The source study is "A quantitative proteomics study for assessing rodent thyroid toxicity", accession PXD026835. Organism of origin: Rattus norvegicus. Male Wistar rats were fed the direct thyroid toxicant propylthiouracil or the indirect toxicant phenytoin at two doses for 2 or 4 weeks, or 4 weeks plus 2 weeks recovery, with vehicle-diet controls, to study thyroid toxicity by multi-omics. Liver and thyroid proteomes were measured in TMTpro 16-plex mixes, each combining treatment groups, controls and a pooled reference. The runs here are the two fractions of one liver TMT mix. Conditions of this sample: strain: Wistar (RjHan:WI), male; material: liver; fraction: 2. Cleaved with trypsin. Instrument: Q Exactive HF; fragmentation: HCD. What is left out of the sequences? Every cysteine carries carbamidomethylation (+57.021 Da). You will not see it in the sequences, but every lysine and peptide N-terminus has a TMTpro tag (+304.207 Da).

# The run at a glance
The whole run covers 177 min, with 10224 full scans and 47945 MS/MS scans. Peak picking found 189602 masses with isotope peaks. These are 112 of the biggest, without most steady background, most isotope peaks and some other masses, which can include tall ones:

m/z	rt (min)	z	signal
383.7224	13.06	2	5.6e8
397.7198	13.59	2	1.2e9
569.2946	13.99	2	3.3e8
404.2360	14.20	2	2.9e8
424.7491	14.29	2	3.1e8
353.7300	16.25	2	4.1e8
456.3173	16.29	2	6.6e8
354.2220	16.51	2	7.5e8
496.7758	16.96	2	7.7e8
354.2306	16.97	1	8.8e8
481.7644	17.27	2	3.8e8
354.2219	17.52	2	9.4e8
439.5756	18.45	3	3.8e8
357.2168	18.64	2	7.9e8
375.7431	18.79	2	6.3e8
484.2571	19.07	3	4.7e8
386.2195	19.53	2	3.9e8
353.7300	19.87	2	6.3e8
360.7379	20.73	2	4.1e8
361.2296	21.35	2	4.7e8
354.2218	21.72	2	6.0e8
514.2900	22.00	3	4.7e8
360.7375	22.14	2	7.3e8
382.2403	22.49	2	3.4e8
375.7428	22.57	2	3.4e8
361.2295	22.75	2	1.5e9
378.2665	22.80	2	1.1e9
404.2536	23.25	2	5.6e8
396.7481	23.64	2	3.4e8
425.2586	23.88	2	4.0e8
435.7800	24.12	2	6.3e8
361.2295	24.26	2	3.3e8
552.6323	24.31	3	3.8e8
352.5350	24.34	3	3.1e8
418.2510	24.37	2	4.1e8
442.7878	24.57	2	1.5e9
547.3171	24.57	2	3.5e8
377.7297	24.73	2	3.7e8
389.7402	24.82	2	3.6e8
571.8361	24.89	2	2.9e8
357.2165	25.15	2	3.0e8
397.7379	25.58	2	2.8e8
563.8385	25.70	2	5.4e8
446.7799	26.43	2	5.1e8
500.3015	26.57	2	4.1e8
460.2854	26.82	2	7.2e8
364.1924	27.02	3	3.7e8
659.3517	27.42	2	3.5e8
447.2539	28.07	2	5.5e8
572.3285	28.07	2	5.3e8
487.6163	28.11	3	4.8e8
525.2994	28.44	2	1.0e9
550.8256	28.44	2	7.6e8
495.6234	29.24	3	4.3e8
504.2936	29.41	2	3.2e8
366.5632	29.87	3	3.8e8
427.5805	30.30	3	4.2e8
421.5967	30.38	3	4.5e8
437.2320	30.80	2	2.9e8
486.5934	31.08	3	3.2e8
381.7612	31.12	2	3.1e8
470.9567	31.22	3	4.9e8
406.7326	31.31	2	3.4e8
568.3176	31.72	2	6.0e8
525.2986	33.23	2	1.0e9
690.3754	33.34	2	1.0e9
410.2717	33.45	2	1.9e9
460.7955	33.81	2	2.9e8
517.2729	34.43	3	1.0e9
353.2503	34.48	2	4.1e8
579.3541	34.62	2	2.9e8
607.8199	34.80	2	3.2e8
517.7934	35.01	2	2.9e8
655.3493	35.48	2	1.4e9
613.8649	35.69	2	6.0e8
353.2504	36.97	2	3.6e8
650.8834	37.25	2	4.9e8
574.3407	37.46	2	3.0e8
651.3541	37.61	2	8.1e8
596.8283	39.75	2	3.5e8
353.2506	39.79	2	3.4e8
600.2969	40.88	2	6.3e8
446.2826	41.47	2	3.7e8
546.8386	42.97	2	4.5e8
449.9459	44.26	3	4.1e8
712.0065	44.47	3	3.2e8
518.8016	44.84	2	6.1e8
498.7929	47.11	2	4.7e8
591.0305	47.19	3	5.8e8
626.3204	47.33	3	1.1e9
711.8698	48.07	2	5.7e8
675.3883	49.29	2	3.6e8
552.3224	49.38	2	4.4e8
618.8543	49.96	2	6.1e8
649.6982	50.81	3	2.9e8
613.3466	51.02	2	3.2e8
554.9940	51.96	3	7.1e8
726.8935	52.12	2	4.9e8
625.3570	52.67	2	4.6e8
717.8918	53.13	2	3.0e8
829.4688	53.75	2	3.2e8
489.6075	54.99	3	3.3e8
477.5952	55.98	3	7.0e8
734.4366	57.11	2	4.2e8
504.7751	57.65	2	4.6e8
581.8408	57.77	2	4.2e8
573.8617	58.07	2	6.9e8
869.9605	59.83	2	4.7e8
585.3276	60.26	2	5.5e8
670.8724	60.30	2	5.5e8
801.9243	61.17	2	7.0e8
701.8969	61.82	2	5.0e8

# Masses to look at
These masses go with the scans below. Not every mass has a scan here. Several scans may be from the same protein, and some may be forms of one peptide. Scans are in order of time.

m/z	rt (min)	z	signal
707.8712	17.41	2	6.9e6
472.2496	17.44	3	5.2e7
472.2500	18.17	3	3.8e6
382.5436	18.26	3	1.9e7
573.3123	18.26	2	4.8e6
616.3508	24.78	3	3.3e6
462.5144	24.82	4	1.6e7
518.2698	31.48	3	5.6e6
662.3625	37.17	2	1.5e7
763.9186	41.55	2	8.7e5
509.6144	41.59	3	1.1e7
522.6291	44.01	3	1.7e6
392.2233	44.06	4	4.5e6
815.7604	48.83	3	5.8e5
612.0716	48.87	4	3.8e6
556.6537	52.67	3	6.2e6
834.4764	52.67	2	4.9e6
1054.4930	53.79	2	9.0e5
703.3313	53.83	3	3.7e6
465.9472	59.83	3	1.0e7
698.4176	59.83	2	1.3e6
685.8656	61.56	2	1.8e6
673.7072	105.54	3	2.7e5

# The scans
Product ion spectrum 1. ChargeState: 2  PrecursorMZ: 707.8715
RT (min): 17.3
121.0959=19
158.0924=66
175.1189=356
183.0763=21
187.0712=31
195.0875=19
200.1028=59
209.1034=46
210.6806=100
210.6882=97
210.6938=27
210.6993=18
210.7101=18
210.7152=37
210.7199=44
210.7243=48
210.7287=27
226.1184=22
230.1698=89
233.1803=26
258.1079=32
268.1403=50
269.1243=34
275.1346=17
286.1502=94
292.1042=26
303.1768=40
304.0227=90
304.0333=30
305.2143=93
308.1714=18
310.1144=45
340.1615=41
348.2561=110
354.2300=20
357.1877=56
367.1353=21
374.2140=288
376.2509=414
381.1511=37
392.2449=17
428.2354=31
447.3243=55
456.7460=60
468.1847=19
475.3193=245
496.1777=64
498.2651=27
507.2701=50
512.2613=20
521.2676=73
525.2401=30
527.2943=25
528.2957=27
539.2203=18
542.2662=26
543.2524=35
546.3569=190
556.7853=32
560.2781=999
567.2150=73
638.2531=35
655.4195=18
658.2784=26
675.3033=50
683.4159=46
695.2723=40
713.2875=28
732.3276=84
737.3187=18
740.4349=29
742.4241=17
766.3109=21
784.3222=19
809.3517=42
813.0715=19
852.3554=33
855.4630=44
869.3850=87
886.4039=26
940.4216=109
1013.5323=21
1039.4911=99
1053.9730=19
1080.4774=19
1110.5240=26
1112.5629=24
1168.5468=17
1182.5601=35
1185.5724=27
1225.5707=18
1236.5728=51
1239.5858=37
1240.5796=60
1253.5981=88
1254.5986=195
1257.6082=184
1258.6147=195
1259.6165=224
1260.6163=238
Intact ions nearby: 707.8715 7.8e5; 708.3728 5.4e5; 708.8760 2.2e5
Fragment ions: y5 = 560.2781, b1 = 376.2509, y1 = 175.1189, y3 = 374.2140, b2 = 475.3193, b3 = 546.3569, a1 = 348.2561, y9 = 940.4216, y10 = 1039.4911, y2-17 = 286.1502, whole tag = 305.2143, y8 = 869.3850, y7 = 732.3276, b8^2 = 521.2676, y1-17 = 158.0924, b7^2 = 456.7460, int. AQ = 200.1028, y3-17 = 357.1877, a2 = 447.3243, y6 = 675.3033, int. AH = 209.1034, b4 = 683.4159, int. HGD = 310.1144, b6 = 855.4630, y2 = 303.1768, int. AHGD = 381.1511, y5-17 = 543.2524, y8-17 = 852.3554, int. GEA = 258.1079, b9^2 = 556.7853, b6^2 = 428.2354, int. GE = 187.0712, b5 = 740.4349, y5-18 = 542.2662, y6-17 = 658.2784, b9 = 1112.5629, int. HGDG = 367.1353, b8-18^2 = 512.2613, int. HG = 195.0875, int. VAH = 308.1714, a4 = 655.4195
Shortlist:
1) AVAHGDGEAQR [99%]
From: Fatty acid synthase (Fasn, P12785)

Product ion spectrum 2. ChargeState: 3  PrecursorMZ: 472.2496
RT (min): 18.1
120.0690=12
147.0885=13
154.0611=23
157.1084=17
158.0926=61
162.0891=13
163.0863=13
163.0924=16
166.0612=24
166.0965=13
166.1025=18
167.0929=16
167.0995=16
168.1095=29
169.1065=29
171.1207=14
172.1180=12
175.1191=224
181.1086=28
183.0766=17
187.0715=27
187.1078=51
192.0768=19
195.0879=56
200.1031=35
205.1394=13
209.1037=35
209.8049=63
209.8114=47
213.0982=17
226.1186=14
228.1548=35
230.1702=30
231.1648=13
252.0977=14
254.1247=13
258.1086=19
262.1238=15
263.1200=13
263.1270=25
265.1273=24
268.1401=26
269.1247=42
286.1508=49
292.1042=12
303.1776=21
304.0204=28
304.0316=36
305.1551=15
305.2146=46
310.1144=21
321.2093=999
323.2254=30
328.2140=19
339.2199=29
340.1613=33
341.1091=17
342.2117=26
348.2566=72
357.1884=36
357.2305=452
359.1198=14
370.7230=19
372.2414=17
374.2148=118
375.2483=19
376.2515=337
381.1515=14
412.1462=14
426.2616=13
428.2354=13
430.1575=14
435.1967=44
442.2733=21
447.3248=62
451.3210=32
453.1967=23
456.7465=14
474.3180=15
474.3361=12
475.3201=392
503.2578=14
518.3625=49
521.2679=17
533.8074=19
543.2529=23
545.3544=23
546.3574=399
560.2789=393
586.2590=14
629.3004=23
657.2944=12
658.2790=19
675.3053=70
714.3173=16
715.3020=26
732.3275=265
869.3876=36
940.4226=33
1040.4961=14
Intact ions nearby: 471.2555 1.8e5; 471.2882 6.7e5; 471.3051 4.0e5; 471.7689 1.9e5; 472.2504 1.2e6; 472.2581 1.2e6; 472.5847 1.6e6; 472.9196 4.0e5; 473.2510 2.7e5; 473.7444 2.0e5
Same neutral mass as scan 1, in a different charge state. The peaks in common include that scan's y1, y2, y3, y5, y6, y7, y8 and y9.
Fragment ions: b3 = 546.3574, y5 = 560.2789, b2 = 475.3201, b1 = 376.2515, y7 = 732.3275, y1 = 175.1191, y3 = 374.2148, a1 = 348.2566, y6 = 675.3053, a2 = 447.3248, y1-17 = 158.0926, int. HG = 195.0879, y2-17 = 286.1508, a3 = 518.3625, whole tag = 305.2146, y8^2 = 435.1967, y8 = 869.3876, y3-17 = 357.1884, int. AQ = 200.1031, int. AH = 209.1037, y9 = 940.4226, int. AH-28 = 181.1086, int. GE = 187.0715, y7-17 = 715.3020, b4^2 = 342.2117, y5-17 = 543.2529, int. HGD = 310.1144, y2 = 303.1776, b5^2 = 370.7230, y6-17 = 658.2790, int. GEA = 258.1086, y1-18 = 157.1084, b8^2 = 521.2679, int. HG-28 = 167.0929, y7-18 = 714.3173, int. GDGE = 359.1198, y4 = 503.2578, int. AHGD = 381.1515, b7^2 = 456.7465, b6^2 = 428.2354, y6-18 = 657.2944
Shortlist:
1) AVAHGDGEAQR [99%]
From: Fatty acid synthase (Fasn, P12785)

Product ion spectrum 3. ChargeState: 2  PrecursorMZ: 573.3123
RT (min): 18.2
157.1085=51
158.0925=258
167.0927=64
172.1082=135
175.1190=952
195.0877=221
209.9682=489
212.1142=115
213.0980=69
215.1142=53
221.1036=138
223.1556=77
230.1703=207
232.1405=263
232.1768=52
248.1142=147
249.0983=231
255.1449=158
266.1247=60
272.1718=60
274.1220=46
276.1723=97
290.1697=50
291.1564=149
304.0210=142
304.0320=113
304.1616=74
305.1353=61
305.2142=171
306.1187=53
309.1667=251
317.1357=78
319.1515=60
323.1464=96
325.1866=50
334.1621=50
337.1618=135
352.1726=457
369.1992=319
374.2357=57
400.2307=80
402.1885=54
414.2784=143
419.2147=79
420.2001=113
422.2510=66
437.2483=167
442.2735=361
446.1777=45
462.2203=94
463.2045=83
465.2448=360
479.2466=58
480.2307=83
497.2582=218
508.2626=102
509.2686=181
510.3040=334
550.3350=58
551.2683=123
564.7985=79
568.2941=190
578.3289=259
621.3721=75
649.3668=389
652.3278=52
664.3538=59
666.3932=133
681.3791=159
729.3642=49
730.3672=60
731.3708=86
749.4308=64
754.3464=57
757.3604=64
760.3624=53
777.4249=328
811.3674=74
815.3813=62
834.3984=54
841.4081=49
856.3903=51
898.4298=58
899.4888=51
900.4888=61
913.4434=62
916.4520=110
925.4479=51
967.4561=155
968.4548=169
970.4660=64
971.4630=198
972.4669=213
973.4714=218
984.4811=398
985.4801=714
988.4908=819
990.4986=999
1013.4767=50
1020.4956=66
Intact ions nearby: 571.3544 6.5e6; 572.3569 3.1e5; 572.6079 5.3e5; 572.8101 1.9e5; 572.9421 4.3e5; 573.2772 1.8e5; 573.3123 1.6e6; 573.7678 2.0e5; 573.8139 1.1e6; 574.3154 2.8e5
Fragment ions: y1 = 175.1190, y3-17 = 352.1726, b3 = 649.3668, b1 = 465.2448, b4 = 777.4249, y3 = 369.1992, y2 = 232.1405, b2 = 578.3289, y1-17 = 158.0925, y4 = 497.2582, y5 = 568.2941, whole tag = 305.2142, a1 = 437.2483, y6 = 681.3791, int. AQH = 337.1618, y5-17 = 551.2683, int. QHG = 323.1464, y4-17 = 480.2307, precursor-17^2 = 564.7985, a3 = 621.3721, a4 = 749.4308, y6-17 = 664.3538, a2 = 550.3350, y4-18 = 479.2466, y2-17 = 215.1142, y1-18 = 157.1085
Shortlist:
1) CLAQHGR [99%]
From: Fatty acid synthase (Fasn, P12785)

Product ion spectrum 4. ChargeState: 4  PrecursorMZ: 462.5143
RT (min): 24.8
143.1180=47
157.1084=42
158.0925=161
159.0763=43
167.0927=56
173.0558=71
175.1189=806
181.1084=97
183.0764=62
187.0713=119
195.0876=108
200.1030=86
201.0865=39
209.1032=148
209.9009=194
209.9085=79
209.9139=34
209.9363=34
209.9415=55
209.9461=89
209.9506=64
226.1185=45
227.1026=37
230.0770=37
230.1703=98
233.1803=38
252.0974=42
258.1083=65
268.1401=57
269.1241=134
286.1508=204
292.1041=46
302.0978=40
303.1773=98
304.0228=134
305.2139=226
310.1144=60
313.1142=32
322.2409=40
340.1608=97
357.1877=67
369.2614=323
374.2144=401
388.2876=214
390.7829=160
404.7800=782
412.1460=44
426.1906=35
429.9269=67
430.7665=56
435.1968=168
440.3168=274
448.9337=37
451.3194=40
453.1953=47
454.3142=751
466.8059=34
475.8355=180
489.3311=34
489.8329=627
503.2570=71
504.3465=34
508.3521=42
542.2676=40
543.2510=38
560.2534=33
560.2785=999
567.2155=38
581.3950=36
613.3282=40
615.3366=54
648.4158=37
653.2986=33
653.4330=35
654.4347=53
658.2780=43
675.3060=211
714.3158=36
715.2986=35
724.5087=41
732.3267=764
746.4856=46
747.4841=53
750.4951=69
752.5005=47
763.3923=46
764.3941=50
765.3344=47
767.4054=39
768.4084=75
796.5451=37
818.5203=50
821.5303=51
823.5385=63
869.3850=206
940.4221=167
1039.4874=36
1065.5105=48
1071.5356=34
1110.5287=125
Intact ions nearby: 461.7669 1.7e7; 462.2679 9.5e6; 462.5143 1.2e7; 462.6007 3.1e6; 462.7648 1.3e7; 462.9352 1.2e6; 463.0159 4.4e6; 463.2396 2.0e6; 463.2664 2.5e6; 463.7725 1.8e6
Relative to scan 1, the neutral mass is about 432.30 Da heavier. The peaks in common include that scan's y2, y3, y5, y6, y7, y8, y9 and y10.
Fragment ions: y5 = 560.2785, y1 = 175.1189, b2^2 = 404.7800, y7 = 732.3267, b3^2 = 454.3142, b4^2 = 489.8329, y3 = 374.2144, b1^2 = 369.2614, whole tag = 305.2139, y6 = 675.3060, y8 = 869.3850, y2-17 = 286.1508, y8^2 = 435.1968, y9 = 940.4221, y1-17 = 158.0925, int. AH = 209.1032, y11 = 1110.5287, int. GE = 187.0713, int. HG = 195.0876, y2 = 303.1773, int. AH-28 = 181.1084, int. AQ = 200.1030, y4 = 503.2570, int. GD = 173.0558, y3-17 = 357.1877, b7^3 = 429.9269, int. GEA = 258.1083, int. EA-18 = 183.0764, int. HGD = 310.1144, int. HG-28 = 167.0927, int. GE-28 = 159.0763, y6-17 = 658.2780, y1-18 = 157.1084, int. DGE = 302.0978, y5-18 = 542.2676, int. EA = 201.0865, y5-17 = 543.2510, b8^3 = 448.9337, int. GDG = 230.0770, y7-18 = 714.3158, y10 = 1039.4874, y8-18^2 = 426.1906, y7-17 = 715.2986
Shortlist:
1) KAVAHGDGEAQR [99%]
From: Fatty acid synthase (Fasn, P12785)

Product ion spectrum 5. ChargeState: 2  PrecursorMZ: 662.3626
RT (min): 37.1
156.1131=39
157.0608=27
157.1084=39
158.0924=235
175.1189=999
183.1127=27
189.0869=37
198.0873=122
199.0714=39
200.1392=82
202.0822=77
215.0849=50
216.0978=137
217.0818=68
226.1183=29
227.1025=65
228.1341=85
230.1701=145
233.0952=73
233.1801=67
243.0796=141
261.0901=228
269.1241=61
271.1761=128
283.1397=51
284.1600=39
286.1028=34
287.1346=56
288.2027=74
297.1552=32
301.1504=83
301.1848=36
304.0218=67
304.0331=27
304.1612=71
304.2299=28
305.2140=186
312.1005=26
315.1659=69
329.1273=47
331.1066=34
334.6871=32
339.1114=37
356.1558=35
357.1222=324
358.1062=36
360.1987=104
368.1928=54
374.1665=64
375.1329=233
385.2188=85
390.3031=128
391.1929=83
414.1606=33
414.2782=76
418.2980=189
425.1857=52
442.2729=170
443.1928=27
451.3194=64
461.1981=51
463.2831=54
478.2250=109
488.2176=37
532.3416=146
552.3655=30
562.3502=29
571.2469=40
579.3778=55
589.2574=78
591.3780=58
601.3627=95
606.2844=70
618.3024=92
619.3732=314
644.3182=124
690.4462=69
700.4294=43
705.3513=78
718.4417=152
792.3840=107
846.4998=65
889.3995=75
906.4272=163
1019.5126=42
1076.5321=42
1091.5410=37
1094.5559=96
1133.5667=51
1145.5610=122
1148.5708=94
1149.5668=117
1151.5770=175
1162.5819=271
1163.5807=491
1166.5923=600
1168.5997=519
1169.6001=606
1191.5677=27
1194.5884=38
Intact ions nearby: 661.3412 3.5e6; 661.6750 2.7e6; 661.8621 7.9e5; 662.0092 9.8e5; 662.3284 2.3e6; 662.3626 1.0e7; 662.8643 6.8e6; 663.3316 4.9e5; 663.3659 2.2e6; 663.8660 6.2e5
Fragment ions: y1 = 175.1189, b3 = 619.3732, y1-17 = 158.0924, b1 = 418.2980, whole tag = 305.2140, y8 = 906.4272, b4 = 718.4417, b2 = 532.3416, a1 = 390.3031, y4 = 478.2250, y7 = 792.3840, b3-18 = 601.3627, y3 = 391.1929, int. NSV = 301.1504, y6 = 705.3513, y5-17 = 589.2574, y8-17 = 889.3995, y2 = 304.1612, y5 = 606.2844, a4 = 690.4462, int. SVQ = 315.1659, b5 = 846.4998, y3-17 = 374.1665, a3 = 591.3780, y2-17 = 287.1346, int. NSV-18 = 283.1397, y4-17 = 461.1981, b4-18 = 700.4294, y1-18 = 157.1084, int. SVQ-18 = 297.1552
Shortlist:
1) LNSVQSSER [99%]
From: Fatty acid synthase (Fasn, P12785)

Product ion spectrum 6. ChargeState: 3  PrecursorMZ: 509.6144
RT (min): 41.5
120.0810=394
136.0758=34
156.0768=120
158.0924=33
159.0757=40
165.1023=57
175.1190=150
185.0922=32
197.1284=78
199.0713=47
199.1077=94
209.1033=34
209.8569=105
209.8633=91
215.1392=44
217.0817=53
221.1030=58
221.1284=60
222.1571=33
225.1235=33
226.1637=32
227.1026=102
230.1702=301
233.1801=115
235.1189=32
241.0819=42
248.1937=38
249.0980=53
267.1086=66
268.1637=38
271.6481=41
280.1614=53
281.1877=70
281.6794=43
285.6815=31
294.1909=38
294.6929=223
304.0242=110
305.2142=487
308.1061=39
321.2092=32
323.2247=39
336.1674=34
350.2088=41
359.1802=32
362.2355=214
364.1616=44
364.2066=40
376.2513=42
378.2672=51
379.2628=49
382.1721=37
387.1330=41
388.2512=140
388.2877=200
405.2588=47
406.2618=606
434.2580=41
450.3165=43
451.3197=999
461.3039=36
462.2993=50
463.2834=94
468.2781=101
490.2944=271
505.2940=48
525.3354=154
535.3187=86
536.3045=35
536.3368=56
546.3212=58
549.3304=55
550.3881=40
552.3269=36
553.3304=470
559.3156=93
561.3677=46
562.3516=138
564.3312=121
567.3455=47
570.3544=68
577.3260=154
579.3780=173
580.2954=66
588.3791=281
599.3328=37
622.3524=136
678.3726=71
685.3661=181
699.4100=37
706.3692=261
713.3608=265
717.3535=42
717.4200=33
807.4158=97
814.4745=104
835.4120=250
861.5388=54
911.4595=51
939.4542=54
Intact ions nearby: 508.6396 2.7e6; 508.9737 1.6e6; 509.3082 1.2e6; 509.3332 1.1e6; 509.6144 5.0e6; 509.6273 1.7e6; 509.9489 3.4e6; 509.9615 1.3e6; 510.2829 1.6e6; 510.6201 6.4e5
Fragment ions: y1 = 451.3197, b1 = 406.2618, whole tag = 305.2142, b2 = 553.3304, immonium F = 120.0810, y2 = 588.3791, b3 = 713.3608, y2^2 = 294.6929, a3 = 685.3661, a2 = 525.3354, y4 = 814.4745, b2-18 = 535.3187, b5 = 939.4542, a1 = 378.2672, a5 = 911.4595, int. PEH = 364.1616, int. CPE = 387.1330, y3-18^2 = 350.2088, y3-18 = 699.4100, y3 = 717.4200, y1^2 = 226.1637
Shortlist:
1) TFCPEHK [99%]
From: Fatty acid synthase (Fasn, P12785)

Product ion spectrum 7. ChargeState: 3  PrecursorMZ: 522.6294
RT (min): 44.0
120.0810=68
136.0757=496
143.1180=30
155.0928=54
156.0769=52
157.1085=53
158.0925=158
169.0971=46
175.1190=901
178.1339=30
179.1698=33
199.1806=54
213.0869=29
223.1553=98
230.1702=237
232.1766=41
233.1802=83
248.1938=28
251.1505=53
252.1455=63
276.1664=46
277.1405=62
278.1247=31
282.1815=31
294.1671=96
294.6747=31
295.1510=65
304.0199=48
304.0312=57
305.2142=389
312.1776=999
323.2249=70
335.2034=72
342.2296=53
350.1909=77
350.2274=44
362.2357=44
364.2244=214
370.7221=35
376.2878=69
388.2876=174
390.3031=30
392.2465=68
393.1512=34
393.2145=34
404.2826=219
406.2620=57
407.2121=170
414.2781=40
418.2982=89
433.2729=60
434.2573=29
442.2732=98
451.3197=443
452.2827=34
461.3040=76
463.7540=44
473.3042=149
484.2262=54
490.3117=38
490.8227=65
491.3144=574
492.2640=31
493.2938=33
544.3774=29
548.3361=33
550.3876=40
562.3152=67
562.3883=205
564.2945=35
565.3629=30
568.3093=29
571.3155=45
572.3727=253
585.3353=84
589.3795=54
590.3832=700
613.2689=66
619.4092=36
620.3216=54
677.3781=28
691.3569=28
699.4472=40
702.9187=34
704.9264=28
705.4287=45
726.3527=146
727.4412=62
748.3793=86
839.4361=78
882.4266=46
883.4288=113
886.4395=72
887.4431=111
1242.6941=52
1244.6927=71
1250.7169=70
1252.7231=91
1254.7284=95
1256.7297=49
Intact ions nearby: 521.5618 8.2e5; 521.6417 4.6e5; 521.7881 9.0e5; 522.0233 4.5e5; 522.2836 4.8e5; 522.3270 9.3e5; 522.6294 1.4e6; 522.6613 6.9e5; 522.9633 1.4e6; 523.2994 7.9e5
Fragment ions: y2 = 312.1776, y1 = 175.1190, b3 = 590.3832, b2 = 491.3144, whole tag = 305.2142, b3-18 = 572.3727, b1 = 404.2826, b4^2 = 364.2244, a3 = 562.3883, y1-17 = 158.0925, b2-18 = 473.3042, y6 = 726.3527, int. HI-28 = 223.1553, y2-18 = 294.1671, y7 = 839.4361, a1 = 376.2878, y5 = 613.2689, y2-17 = 295.1510, b4 = 727.4412, y4 = 484.2262, int. HI = 251.1505, y1-18 = 157.1085, a4 = 699.4472
Shortlist:
1) VSVHIIEGDHR [99%]
From: Fatty acid synthase (Fasn, P12785)

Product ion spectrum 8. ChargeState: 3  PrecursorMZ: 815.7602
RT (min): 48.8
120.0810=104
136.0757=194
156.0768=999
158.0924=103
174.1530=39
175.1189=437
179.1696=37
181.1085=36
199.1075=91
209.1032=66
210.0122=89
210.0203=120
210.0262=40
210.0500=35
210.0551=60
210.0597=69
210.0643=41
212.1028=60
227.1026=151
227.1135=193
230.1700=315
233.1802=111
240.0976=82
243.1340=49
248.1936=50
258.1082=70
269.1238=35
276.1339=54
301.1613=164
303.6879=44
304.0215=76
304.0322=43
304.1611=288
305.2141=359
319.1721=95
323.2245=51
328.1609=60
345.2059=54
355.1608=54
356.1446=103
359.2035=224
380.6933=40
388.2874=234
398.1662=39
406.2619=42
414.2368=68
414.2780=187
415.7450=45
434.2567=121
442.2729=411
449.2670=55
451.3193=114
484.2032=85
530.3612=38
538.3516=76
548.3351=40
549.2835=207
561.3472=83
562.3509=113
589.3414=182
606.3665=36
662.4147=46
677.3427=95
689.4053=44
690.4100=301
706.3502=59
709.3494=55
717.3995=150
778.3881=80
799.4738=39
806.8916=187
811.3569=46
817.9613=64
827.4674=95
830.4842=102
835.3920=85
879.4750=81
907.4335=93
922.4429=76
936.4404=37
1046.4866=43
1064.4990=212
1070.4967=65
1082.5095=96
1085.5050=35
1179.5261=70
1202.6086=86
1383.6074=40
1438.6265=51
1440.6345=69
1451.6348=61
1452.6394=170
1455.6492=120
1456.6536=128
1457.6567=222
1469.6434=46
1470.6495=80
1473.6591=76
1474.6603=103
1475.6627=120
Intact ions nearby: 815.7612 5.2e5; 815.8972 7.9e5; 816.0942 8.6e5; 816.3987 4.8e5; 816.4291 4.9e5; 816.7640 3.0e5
Fragment ions: y1 = 156.0768, b1 = 442.2729, whole tag = 305.2141, b3^2 = 359.2035, y2 = 227.1135, a1 = 414.2780, b2 = 589.3414, b3 = 717.3995, immonium F = 120.0810, int. PEE = 356.1446, b4 = 830.4842, b7 = 1202.6086, int. PEEQ = 484.2032, a2 = 561.3472, y2-18 = 209.1032, b8^2 = 817.9613, y3 = 328.1609, y7 = 811.3569, b4^2 = 415.7450, a3 = 689.4053
Shortlist:
1) HFQLEQDKPEEQTAH [99%]
From: Fatty acid synthase (Fasn, P12785)

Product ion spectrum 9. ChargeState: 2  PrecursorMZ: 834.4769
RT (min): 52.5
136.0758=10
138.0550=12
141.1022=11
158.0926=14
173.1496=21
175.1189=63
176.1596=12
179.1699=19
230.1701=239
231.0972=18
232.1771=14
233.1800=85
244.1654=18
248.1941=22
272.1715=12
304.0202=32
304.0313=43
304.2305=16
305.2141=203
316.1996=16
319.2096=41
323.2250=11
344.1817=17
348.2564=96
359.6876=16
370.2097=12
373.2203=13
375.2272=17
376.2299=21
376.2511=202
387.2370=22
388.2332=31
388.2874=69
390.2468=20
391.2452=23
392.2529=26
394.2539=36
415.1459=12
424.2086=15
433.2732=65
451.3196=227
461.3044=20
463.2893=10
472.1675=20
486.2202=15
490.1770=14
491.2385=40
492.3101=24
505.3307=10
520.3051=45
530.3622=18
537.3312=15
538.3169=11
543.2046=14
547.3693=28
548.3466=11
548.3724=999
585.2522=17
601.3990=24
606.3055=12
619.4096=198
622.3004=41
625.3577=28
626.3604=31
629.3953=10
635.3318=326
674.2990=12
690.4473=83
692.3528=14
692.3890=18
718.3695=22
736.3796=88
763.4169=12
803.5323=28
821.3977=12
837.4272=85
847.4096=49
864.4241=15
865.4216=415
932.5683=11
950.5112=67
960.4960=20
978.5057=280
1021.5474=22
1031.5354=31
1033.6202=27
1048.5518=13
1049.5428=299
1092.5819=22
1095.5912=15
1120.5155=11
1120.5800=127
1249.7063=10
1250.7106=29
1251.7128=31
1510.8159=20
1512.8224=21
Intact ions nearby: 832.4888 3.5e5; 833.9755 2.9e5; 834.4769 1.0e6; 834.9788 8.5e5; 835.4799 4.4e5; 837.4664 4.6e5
Fragment ions: y2 = 548.3724, b6 = 865.4216, b4 = 635.3318, b8 = 1049.5428, b7 = 978.5057, y1 = 451.3196, whole tag = 305.2141, b1 = 376.2511, y3 = 619.4096, b9 = 1120.5800, a1 = 348.2564, b5 = 736.3796, a6 = 837.4272, y4 = 690.4473, a7 = 950.5112, b2 = 433.2732, b6-18 = 847.4096, b3 = 520.3051, b8-18 = 1031.5354, y5 = 803.5323, y7 = 1033.6202, a3 = 492.3101, y3-18 = 601.3990, a9 = 1092.5819, b5-18 = 718.3695, a8 = 1021.5474, b7-18 = 960.4960, int. TE = 231.0972, y2-18 = 530.3622, int. TEL = 344.1817, y6 = 932.5683
Shortlist:
1) AGSDTELAAPK [99%]
From: Fatty acid synthase (Fasn, P12785)

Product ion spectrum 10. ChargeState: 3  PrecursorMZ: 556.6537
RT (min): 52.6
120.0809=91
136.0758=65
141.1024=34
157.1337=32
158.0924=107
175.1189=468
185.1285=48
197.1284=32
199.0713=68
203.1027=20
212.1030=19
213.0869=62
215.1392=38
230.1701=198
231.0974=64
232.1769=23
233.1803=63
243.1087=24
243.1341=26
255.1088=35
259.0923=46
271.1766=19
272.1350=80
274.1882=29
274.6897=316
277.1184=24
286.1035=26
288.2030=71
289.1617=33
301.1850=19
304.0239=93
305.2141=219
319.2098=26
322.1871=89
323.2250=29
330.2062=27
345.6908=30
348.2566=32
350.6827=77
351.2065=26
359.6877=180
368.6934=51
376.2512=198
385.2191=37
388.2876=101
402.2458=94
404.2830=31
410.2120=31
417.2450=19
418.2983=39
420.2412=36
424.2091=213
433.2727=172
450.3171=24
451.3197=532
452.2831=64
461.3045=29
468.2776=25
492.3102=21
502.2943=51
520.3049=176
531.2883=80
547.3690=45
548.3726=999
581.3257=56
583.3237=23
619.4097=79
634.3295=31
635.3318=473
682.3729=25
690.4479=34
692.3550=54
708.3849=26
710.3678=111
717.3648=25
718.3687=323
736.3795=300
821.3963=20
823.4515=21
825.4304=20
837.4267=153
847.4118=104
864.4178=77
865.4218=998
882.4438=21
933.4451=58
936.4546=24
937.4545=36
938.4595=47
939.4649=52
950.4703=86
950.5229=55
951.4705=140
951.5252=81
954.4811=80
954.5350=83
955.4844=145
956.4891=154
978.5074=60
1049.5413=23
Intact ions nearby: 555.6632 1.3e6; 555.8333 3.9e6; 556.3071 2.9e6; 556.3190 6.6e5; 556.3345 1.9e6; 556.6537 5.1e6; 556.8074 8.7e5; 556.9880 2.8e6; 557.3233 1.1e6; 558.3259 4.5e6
The same neutral mass as scan 9, at another charge and at about the same time. Shared peaks include scan 9's b5, b6, b7, b8, y1, y2, y3 and y4.
Fragment ions: y2 = 548.3726, b6 = 865.4218, y1 = 451.3197, b4 = 635.3318, b5-18 = 718.3687, y2^2 = 274.6897, b5 = 736.3795, whole tag = 305.2141, b1 = 376.2512, b3 = 520.3049, b2 = 433.2727, a6 = 837.4267, b6-18 = 847.4118, y3 = 619.4097, int. TE = 231.0974, int. TE-18 = 213.0869, b7 = 978.5074, b3-18 = 502.2943, int. LA = 185.1285, int. EL-28 = 215.1392, y4 = 690.4479, int. LA-28 = 157.1337, a1 = 348.2566, int. EL = 243.1341, a5 = 708.3849, b8 = 1049.5413, a3 = 492.3102, int. TE-28 = 203.1027
Shortlist:
1) AGSDTELAAPK [99%]
From: Fatty acid synthase (Fasn, P12785)

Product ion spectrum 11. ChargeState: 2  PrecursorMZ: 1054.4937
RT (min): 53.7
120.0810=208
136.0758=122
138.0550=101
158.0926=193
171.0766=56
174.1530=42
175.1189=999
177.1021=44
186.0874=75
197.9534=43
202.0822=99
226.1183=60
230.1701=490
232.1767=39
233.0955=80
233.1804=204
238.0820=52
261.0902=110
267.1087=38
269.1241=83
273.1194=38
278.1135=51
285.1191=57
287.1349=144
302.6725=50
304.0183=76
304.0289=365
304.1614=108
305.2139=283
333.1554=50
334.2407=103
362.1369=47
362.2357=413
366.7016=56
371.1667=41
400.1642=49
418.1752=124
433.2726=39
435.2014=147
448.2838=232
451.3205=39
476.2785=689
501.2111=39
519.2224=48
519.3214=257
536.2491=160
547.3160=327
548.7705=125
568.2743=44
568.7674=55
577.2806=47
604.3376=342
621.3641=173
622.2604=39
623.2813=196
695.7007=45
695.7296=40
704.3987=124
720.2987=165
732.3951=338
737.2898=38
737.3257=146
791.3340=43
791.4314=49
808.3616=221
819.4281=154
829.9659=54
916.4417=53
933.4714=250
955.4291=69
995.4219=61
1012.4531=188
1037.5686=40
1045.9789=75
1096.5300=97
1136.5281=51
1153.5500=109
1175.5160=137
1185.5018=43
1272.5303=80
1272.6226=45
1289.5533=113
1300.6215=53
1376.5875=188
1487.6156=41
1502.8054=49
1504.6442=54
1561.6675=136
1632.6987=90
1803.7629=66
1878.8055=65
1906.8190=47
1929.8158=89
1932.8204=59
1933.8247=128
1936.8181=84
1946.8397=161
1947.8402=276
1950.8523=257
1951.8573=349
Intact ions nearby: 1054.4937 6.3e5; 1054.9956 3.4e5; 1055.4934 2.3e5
Fragment ions: y1 = 175.1189, b2 = 476.2785, b1 = 362.2357, b4 = 604.3376, b5 = 732.3951, b3 = 547.3160, whole tag = 305.2139, a3 = 519.3214, b7 = 933.4714, a2 = 448.2838, y7 = 808.3616, immonium F = 120.0810, y5 = 623.2813, y1-17 = 158.0926, y12 = 1376.5875, y9 = 1012.4531, y6-17 = 720.2987, y4 = 536.2491, b6 = 819.4281, y3 = 435.2014, y6 = 737.3257, y2-17 = 287.1349, y10 = 1175.5160, y14 = 1561.6675, a5 = 704.3987, y3-17 = 418.1752, immonium Y = 136.0758, y11 = 1289.5533, int. ME = 261.0902, b9 = 1153.5500, y2 = 304.1614, a1 = 334.2407, int. SN = 202.0822, b8 = 1096.5300, y15 = 1632.6987, y11-17 = 1272.5303, int. TM = 233.0955, precursor-17^2 = 1045.9789, int. NA = 186.0874, y8 = 955.4291, y9-17 = 995.4219, y13 = 1504.6442, b7-17 = 916.4417, b10 = 1300.6215, int. NY = 278.1135, b9-17 = 1136.5281, int. FAN = 333.1554, a6 = 791.4314, y4-17 = 519.2224, int. TME = 362.1369, a10 = 1272.6226, y7-17 = 791.3340, int. NAGQ = 371.1667, y13-17 = 1487.6156, int. GQS = 273.1194
Shortlist:
1) GNAGQSNYGFANSTMER [99%]
From: Fatty acid synthase (Fasn, P12785)

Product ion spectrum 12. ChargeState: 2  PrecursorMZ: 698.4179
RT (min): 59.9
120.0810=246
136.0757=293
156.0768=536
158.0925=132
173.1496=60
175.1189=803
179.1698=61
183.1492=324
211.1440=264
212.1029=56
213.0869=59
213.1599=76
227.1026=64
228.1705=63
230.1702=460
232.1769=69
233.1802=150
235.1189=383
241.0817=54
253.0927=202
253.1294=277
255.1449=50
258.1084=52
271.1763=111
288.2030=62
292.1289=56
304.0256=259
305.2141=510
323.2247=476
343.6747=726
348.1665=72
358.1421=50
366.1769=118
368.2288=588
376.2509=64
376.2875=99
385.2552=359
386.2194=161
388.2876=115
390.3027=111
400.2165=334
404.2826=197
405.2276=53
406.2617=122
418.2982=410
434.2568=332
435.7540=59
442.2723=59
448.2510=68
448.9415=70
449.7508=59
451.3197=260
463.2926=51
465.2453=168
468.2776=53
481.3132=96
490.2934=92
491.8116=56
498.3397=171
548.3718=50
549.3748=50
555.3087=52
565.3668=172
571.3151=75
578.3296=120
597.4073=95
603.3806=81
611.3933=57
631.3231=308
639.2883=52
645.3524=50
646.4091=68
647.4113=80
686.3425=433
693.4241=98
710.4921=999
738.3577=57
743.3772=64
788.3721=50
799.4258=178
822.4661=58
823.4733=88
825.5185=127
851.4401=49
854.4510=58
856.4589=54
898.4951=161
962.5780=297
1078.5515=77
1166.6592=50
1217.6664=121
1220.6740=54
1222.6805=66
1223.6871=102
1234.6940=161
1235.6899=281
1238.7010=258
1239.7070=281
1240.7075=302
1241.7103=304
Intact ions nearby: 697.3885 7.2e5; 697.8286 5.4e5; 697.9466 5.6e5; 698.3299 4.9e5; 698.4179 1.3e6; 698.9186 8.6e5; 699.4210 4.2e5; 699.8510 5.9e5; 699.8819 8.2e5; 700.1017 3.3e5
Fragment ions: y6 = 710.4921, y1 = 175.1189, y3-17 = 368.2288, whole tag = 305.2141, b3 = 686.3425, y3 = 385.2552, b4^2 = 400.2165, b1 = 434.2568, y8 = 962.5780, b4 = 799.4258, y4 = 498.3397, int. HDLV = 465.2453, b5 = 898.4951, y1-17 = 158.0925, y7 = 825.5185, a1 = 406.2617, int. HDL = 366.1769, y2-17 = 271.1763, y4-17 = 481.3132, y5 = 597.4073, b2 = 571.3151, y2 = 288.2030, b5^2 = 449.7508
Shortlist:
1) EHDLVLPIR [99%]
From: Fatty acid synthase (Fasn, P12785)

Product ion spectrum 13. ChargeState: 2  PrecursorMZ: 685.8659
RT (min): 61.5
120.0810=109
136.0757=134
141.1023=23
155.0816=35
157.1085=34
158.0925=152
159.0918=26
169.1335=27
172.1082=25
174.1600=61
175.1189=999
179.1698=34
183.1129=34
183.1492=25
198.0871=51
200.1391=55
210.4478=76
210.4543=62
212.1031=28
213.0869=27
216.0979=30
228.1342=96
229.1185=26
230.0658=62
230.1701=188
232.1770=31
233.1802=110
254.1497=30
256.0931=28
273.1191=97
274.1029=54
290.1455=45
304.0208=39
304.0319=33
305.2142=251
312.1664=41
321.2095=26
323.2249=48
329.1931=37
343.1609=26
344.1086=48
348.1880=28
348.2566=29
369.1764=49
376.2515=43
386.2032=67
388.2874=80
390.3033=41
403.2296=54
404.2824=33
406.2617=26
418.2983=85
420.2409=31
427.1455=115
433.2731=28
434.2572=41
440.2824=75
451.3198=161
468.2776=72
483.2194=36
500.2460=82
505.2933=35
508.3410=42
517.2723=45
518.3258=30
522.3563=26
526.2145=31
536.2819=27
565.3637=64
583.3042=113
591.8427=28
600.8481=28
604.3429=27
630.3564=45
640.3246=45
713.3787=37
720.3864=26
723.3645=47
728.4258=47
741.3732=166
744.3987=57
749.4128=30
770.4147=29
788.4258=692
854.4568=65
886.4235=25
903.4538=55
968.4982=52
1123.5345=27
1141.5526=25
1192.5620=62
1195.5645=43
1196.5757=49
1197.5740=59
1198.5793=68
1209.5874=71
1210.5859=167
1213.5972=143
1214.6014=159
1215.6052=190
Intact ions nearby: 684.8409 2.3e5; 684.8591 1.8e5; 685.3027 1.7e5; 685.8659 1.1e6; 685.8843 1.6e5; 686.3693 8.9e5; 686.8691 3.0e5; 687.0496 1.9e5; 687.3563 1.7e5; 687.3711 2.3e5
Fragment ions: y1 = 175.1189, y7 = 788.4258, whole tag = 305.2142, b4 = 741.3732, y1-17 = 158.0925, immonium Y = 136.0757, b2 = 583.3042, y2-17 = 273.1191, int. LN = 228.1342, y4-17 = 500.2460, a1 = 440.2824, b1 = 468.2776, y3-17 = 386.2032, b5 = 854.4568, y8 = 903.4538, int. LN-28 = 200.1391, int. N(deam)GT = 274.1029, y3 = 403.2296, b6 = 968.4982, b4-18 = 723.3645, b3 = 640.3246, y2 = 290.1455, y4 = 517.2723, y5 = 630.3564, a4 = 713.3787, y1-18 = 157.1085, y7-18 = 770.4147, int. N(deam)GT-18 = 256.0931, int. LD = 229.1185, int. NLD = 343.1609, y8-17 = 886.4235
Shortlist:
1) YN(deam)GTLNLDR [99%]
From: Fatty acid synthase (Fasn, P12785)

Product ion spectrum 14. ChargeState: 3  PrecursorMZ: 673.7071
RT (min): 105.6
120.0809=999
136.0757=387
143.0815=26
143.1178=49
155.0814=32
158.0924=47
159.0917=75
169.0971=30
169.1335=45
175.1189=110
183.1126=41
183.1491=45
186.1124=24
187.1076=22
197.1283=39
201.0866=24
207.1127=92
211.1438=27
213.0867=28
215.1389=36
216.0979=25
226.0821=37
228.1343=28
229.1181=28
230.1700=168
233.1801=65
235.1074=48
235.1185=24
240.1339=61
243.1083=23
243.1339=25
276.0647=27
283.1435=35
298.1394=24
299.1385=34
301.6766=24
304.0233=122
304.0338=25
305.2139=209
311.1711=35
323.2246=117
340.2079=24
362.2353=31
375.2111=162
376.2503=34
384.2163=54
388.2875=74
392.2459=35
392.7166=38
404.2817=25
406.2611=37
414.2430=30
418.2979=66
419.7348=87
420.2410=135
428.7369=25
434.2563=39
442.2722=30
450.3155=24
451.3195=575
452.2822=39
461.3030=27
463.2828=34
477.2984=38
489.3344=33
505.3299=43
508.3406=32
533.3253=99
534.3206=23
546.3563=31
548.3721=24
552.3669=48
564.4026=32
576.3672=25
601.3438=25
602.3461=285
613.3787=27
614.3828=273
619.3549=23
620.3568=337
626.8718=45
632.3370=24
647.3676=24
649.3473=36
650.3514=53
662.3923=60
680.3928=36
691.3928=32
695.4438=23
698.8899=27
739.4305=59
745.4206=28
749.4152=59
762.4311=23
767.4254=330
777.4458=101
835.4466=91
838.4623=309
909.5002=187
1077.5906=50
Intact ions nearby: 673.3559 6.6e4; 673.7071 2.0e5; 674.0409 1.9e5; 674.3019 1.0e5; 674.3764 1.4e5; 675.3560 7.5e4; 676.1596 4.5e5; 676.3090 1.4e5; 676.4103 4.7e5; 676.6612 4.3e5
Fragment ions: immonium F = 120.0809, y1 = 451.3195, immonium Y = 136.0757, b3 = 620.3568, b4 = 767.4254, b5 = 838.4623, b3-18 = 602.3461, y2 = 614.3828, whole tag = 305.2139, b6 = 909.5002, b1 = 420.2410, y3 = 777.4458, b2 = 533.3253, int. SF-28 = 207.1127, b4-18 = 749.4152, a4 = 739.4305, b8-18 = 1077.5906, int. SF = 235.1074, a2 = 505.3299, a1 = 392.2459, int. VS-18 = 169.0971, int. AA = 143.0815, int. VS = 187.1076
Shortlist:
1) DLSFAAVSFYYK [99%]
From: Fatty acid synthase (Fasn, P12785)

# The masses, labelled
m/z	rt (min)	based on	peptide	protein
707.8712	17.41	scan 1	AVAHGDGEAQR	Fasn
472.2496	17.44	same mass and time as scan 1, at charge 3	AVAHGDGEAQR	Fasn
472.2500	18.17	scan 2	AVAHGDGEAQR	Fasn
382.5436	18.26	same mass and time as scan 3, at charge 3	CLAQHGR	Fasn
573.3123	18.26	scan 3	CLAQHGR	Fasn
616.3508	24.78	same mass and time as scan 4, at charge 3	KAVAHGDGEAQR	Fasn
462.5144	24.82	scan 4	KAVAHGDGEAQR	Fasn
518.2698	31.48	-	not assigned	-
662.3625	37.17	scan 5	LNSVQSSER	Fasn
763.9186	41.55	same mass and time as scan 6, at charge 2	TFCPEHK	Fasn
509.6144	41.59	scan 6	TFCPEHK	Fasn
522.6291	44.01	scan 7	VSVHIIEGDHR	Fasn
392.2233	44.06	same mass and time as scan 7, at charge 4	VSVHIIEGDHR	Fasn
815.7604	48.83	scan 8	HFQLEQDKPEEQTAH	Fasn
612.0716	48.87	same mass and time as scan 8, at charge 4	HFQLEQDKPEEQTAH	Fasn
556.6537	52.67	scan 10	AGSDTELAAPK	Fasn
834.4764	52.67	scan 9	AGSDTELAAPK	Fasn
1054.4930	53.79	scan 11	GNAGQSNYGFANSTMER	Fasn
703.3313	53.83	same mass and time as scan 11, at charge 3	GNAGQSNYGFANSTMER	Fasn
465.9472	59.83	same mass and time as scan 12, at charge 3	EHDLVLPIR	Fasn
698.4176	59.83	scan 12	EHDLVLPIR	Fasn
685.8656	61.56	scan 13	YN(deam)GTLNLDR	Fasn
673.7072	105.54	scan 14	DLSFAAVSFYYK	Fasn

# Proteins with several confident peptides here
- Scans 1, 2, 3, 4, 5, 6, 7, 8, 9, 10, 11, 12, 13 and 14: 12 peptides of Fatty acid synthase (Fasn, P12785). These scans cover residues 1509-1523, 1753-1759, 1873-1879, 1990-1998, 2021-2037, 2109-2120, 2164-2172, 2189-2199, 2228-2236, 2409-2420 and 2466-2476 of its 2505 residues.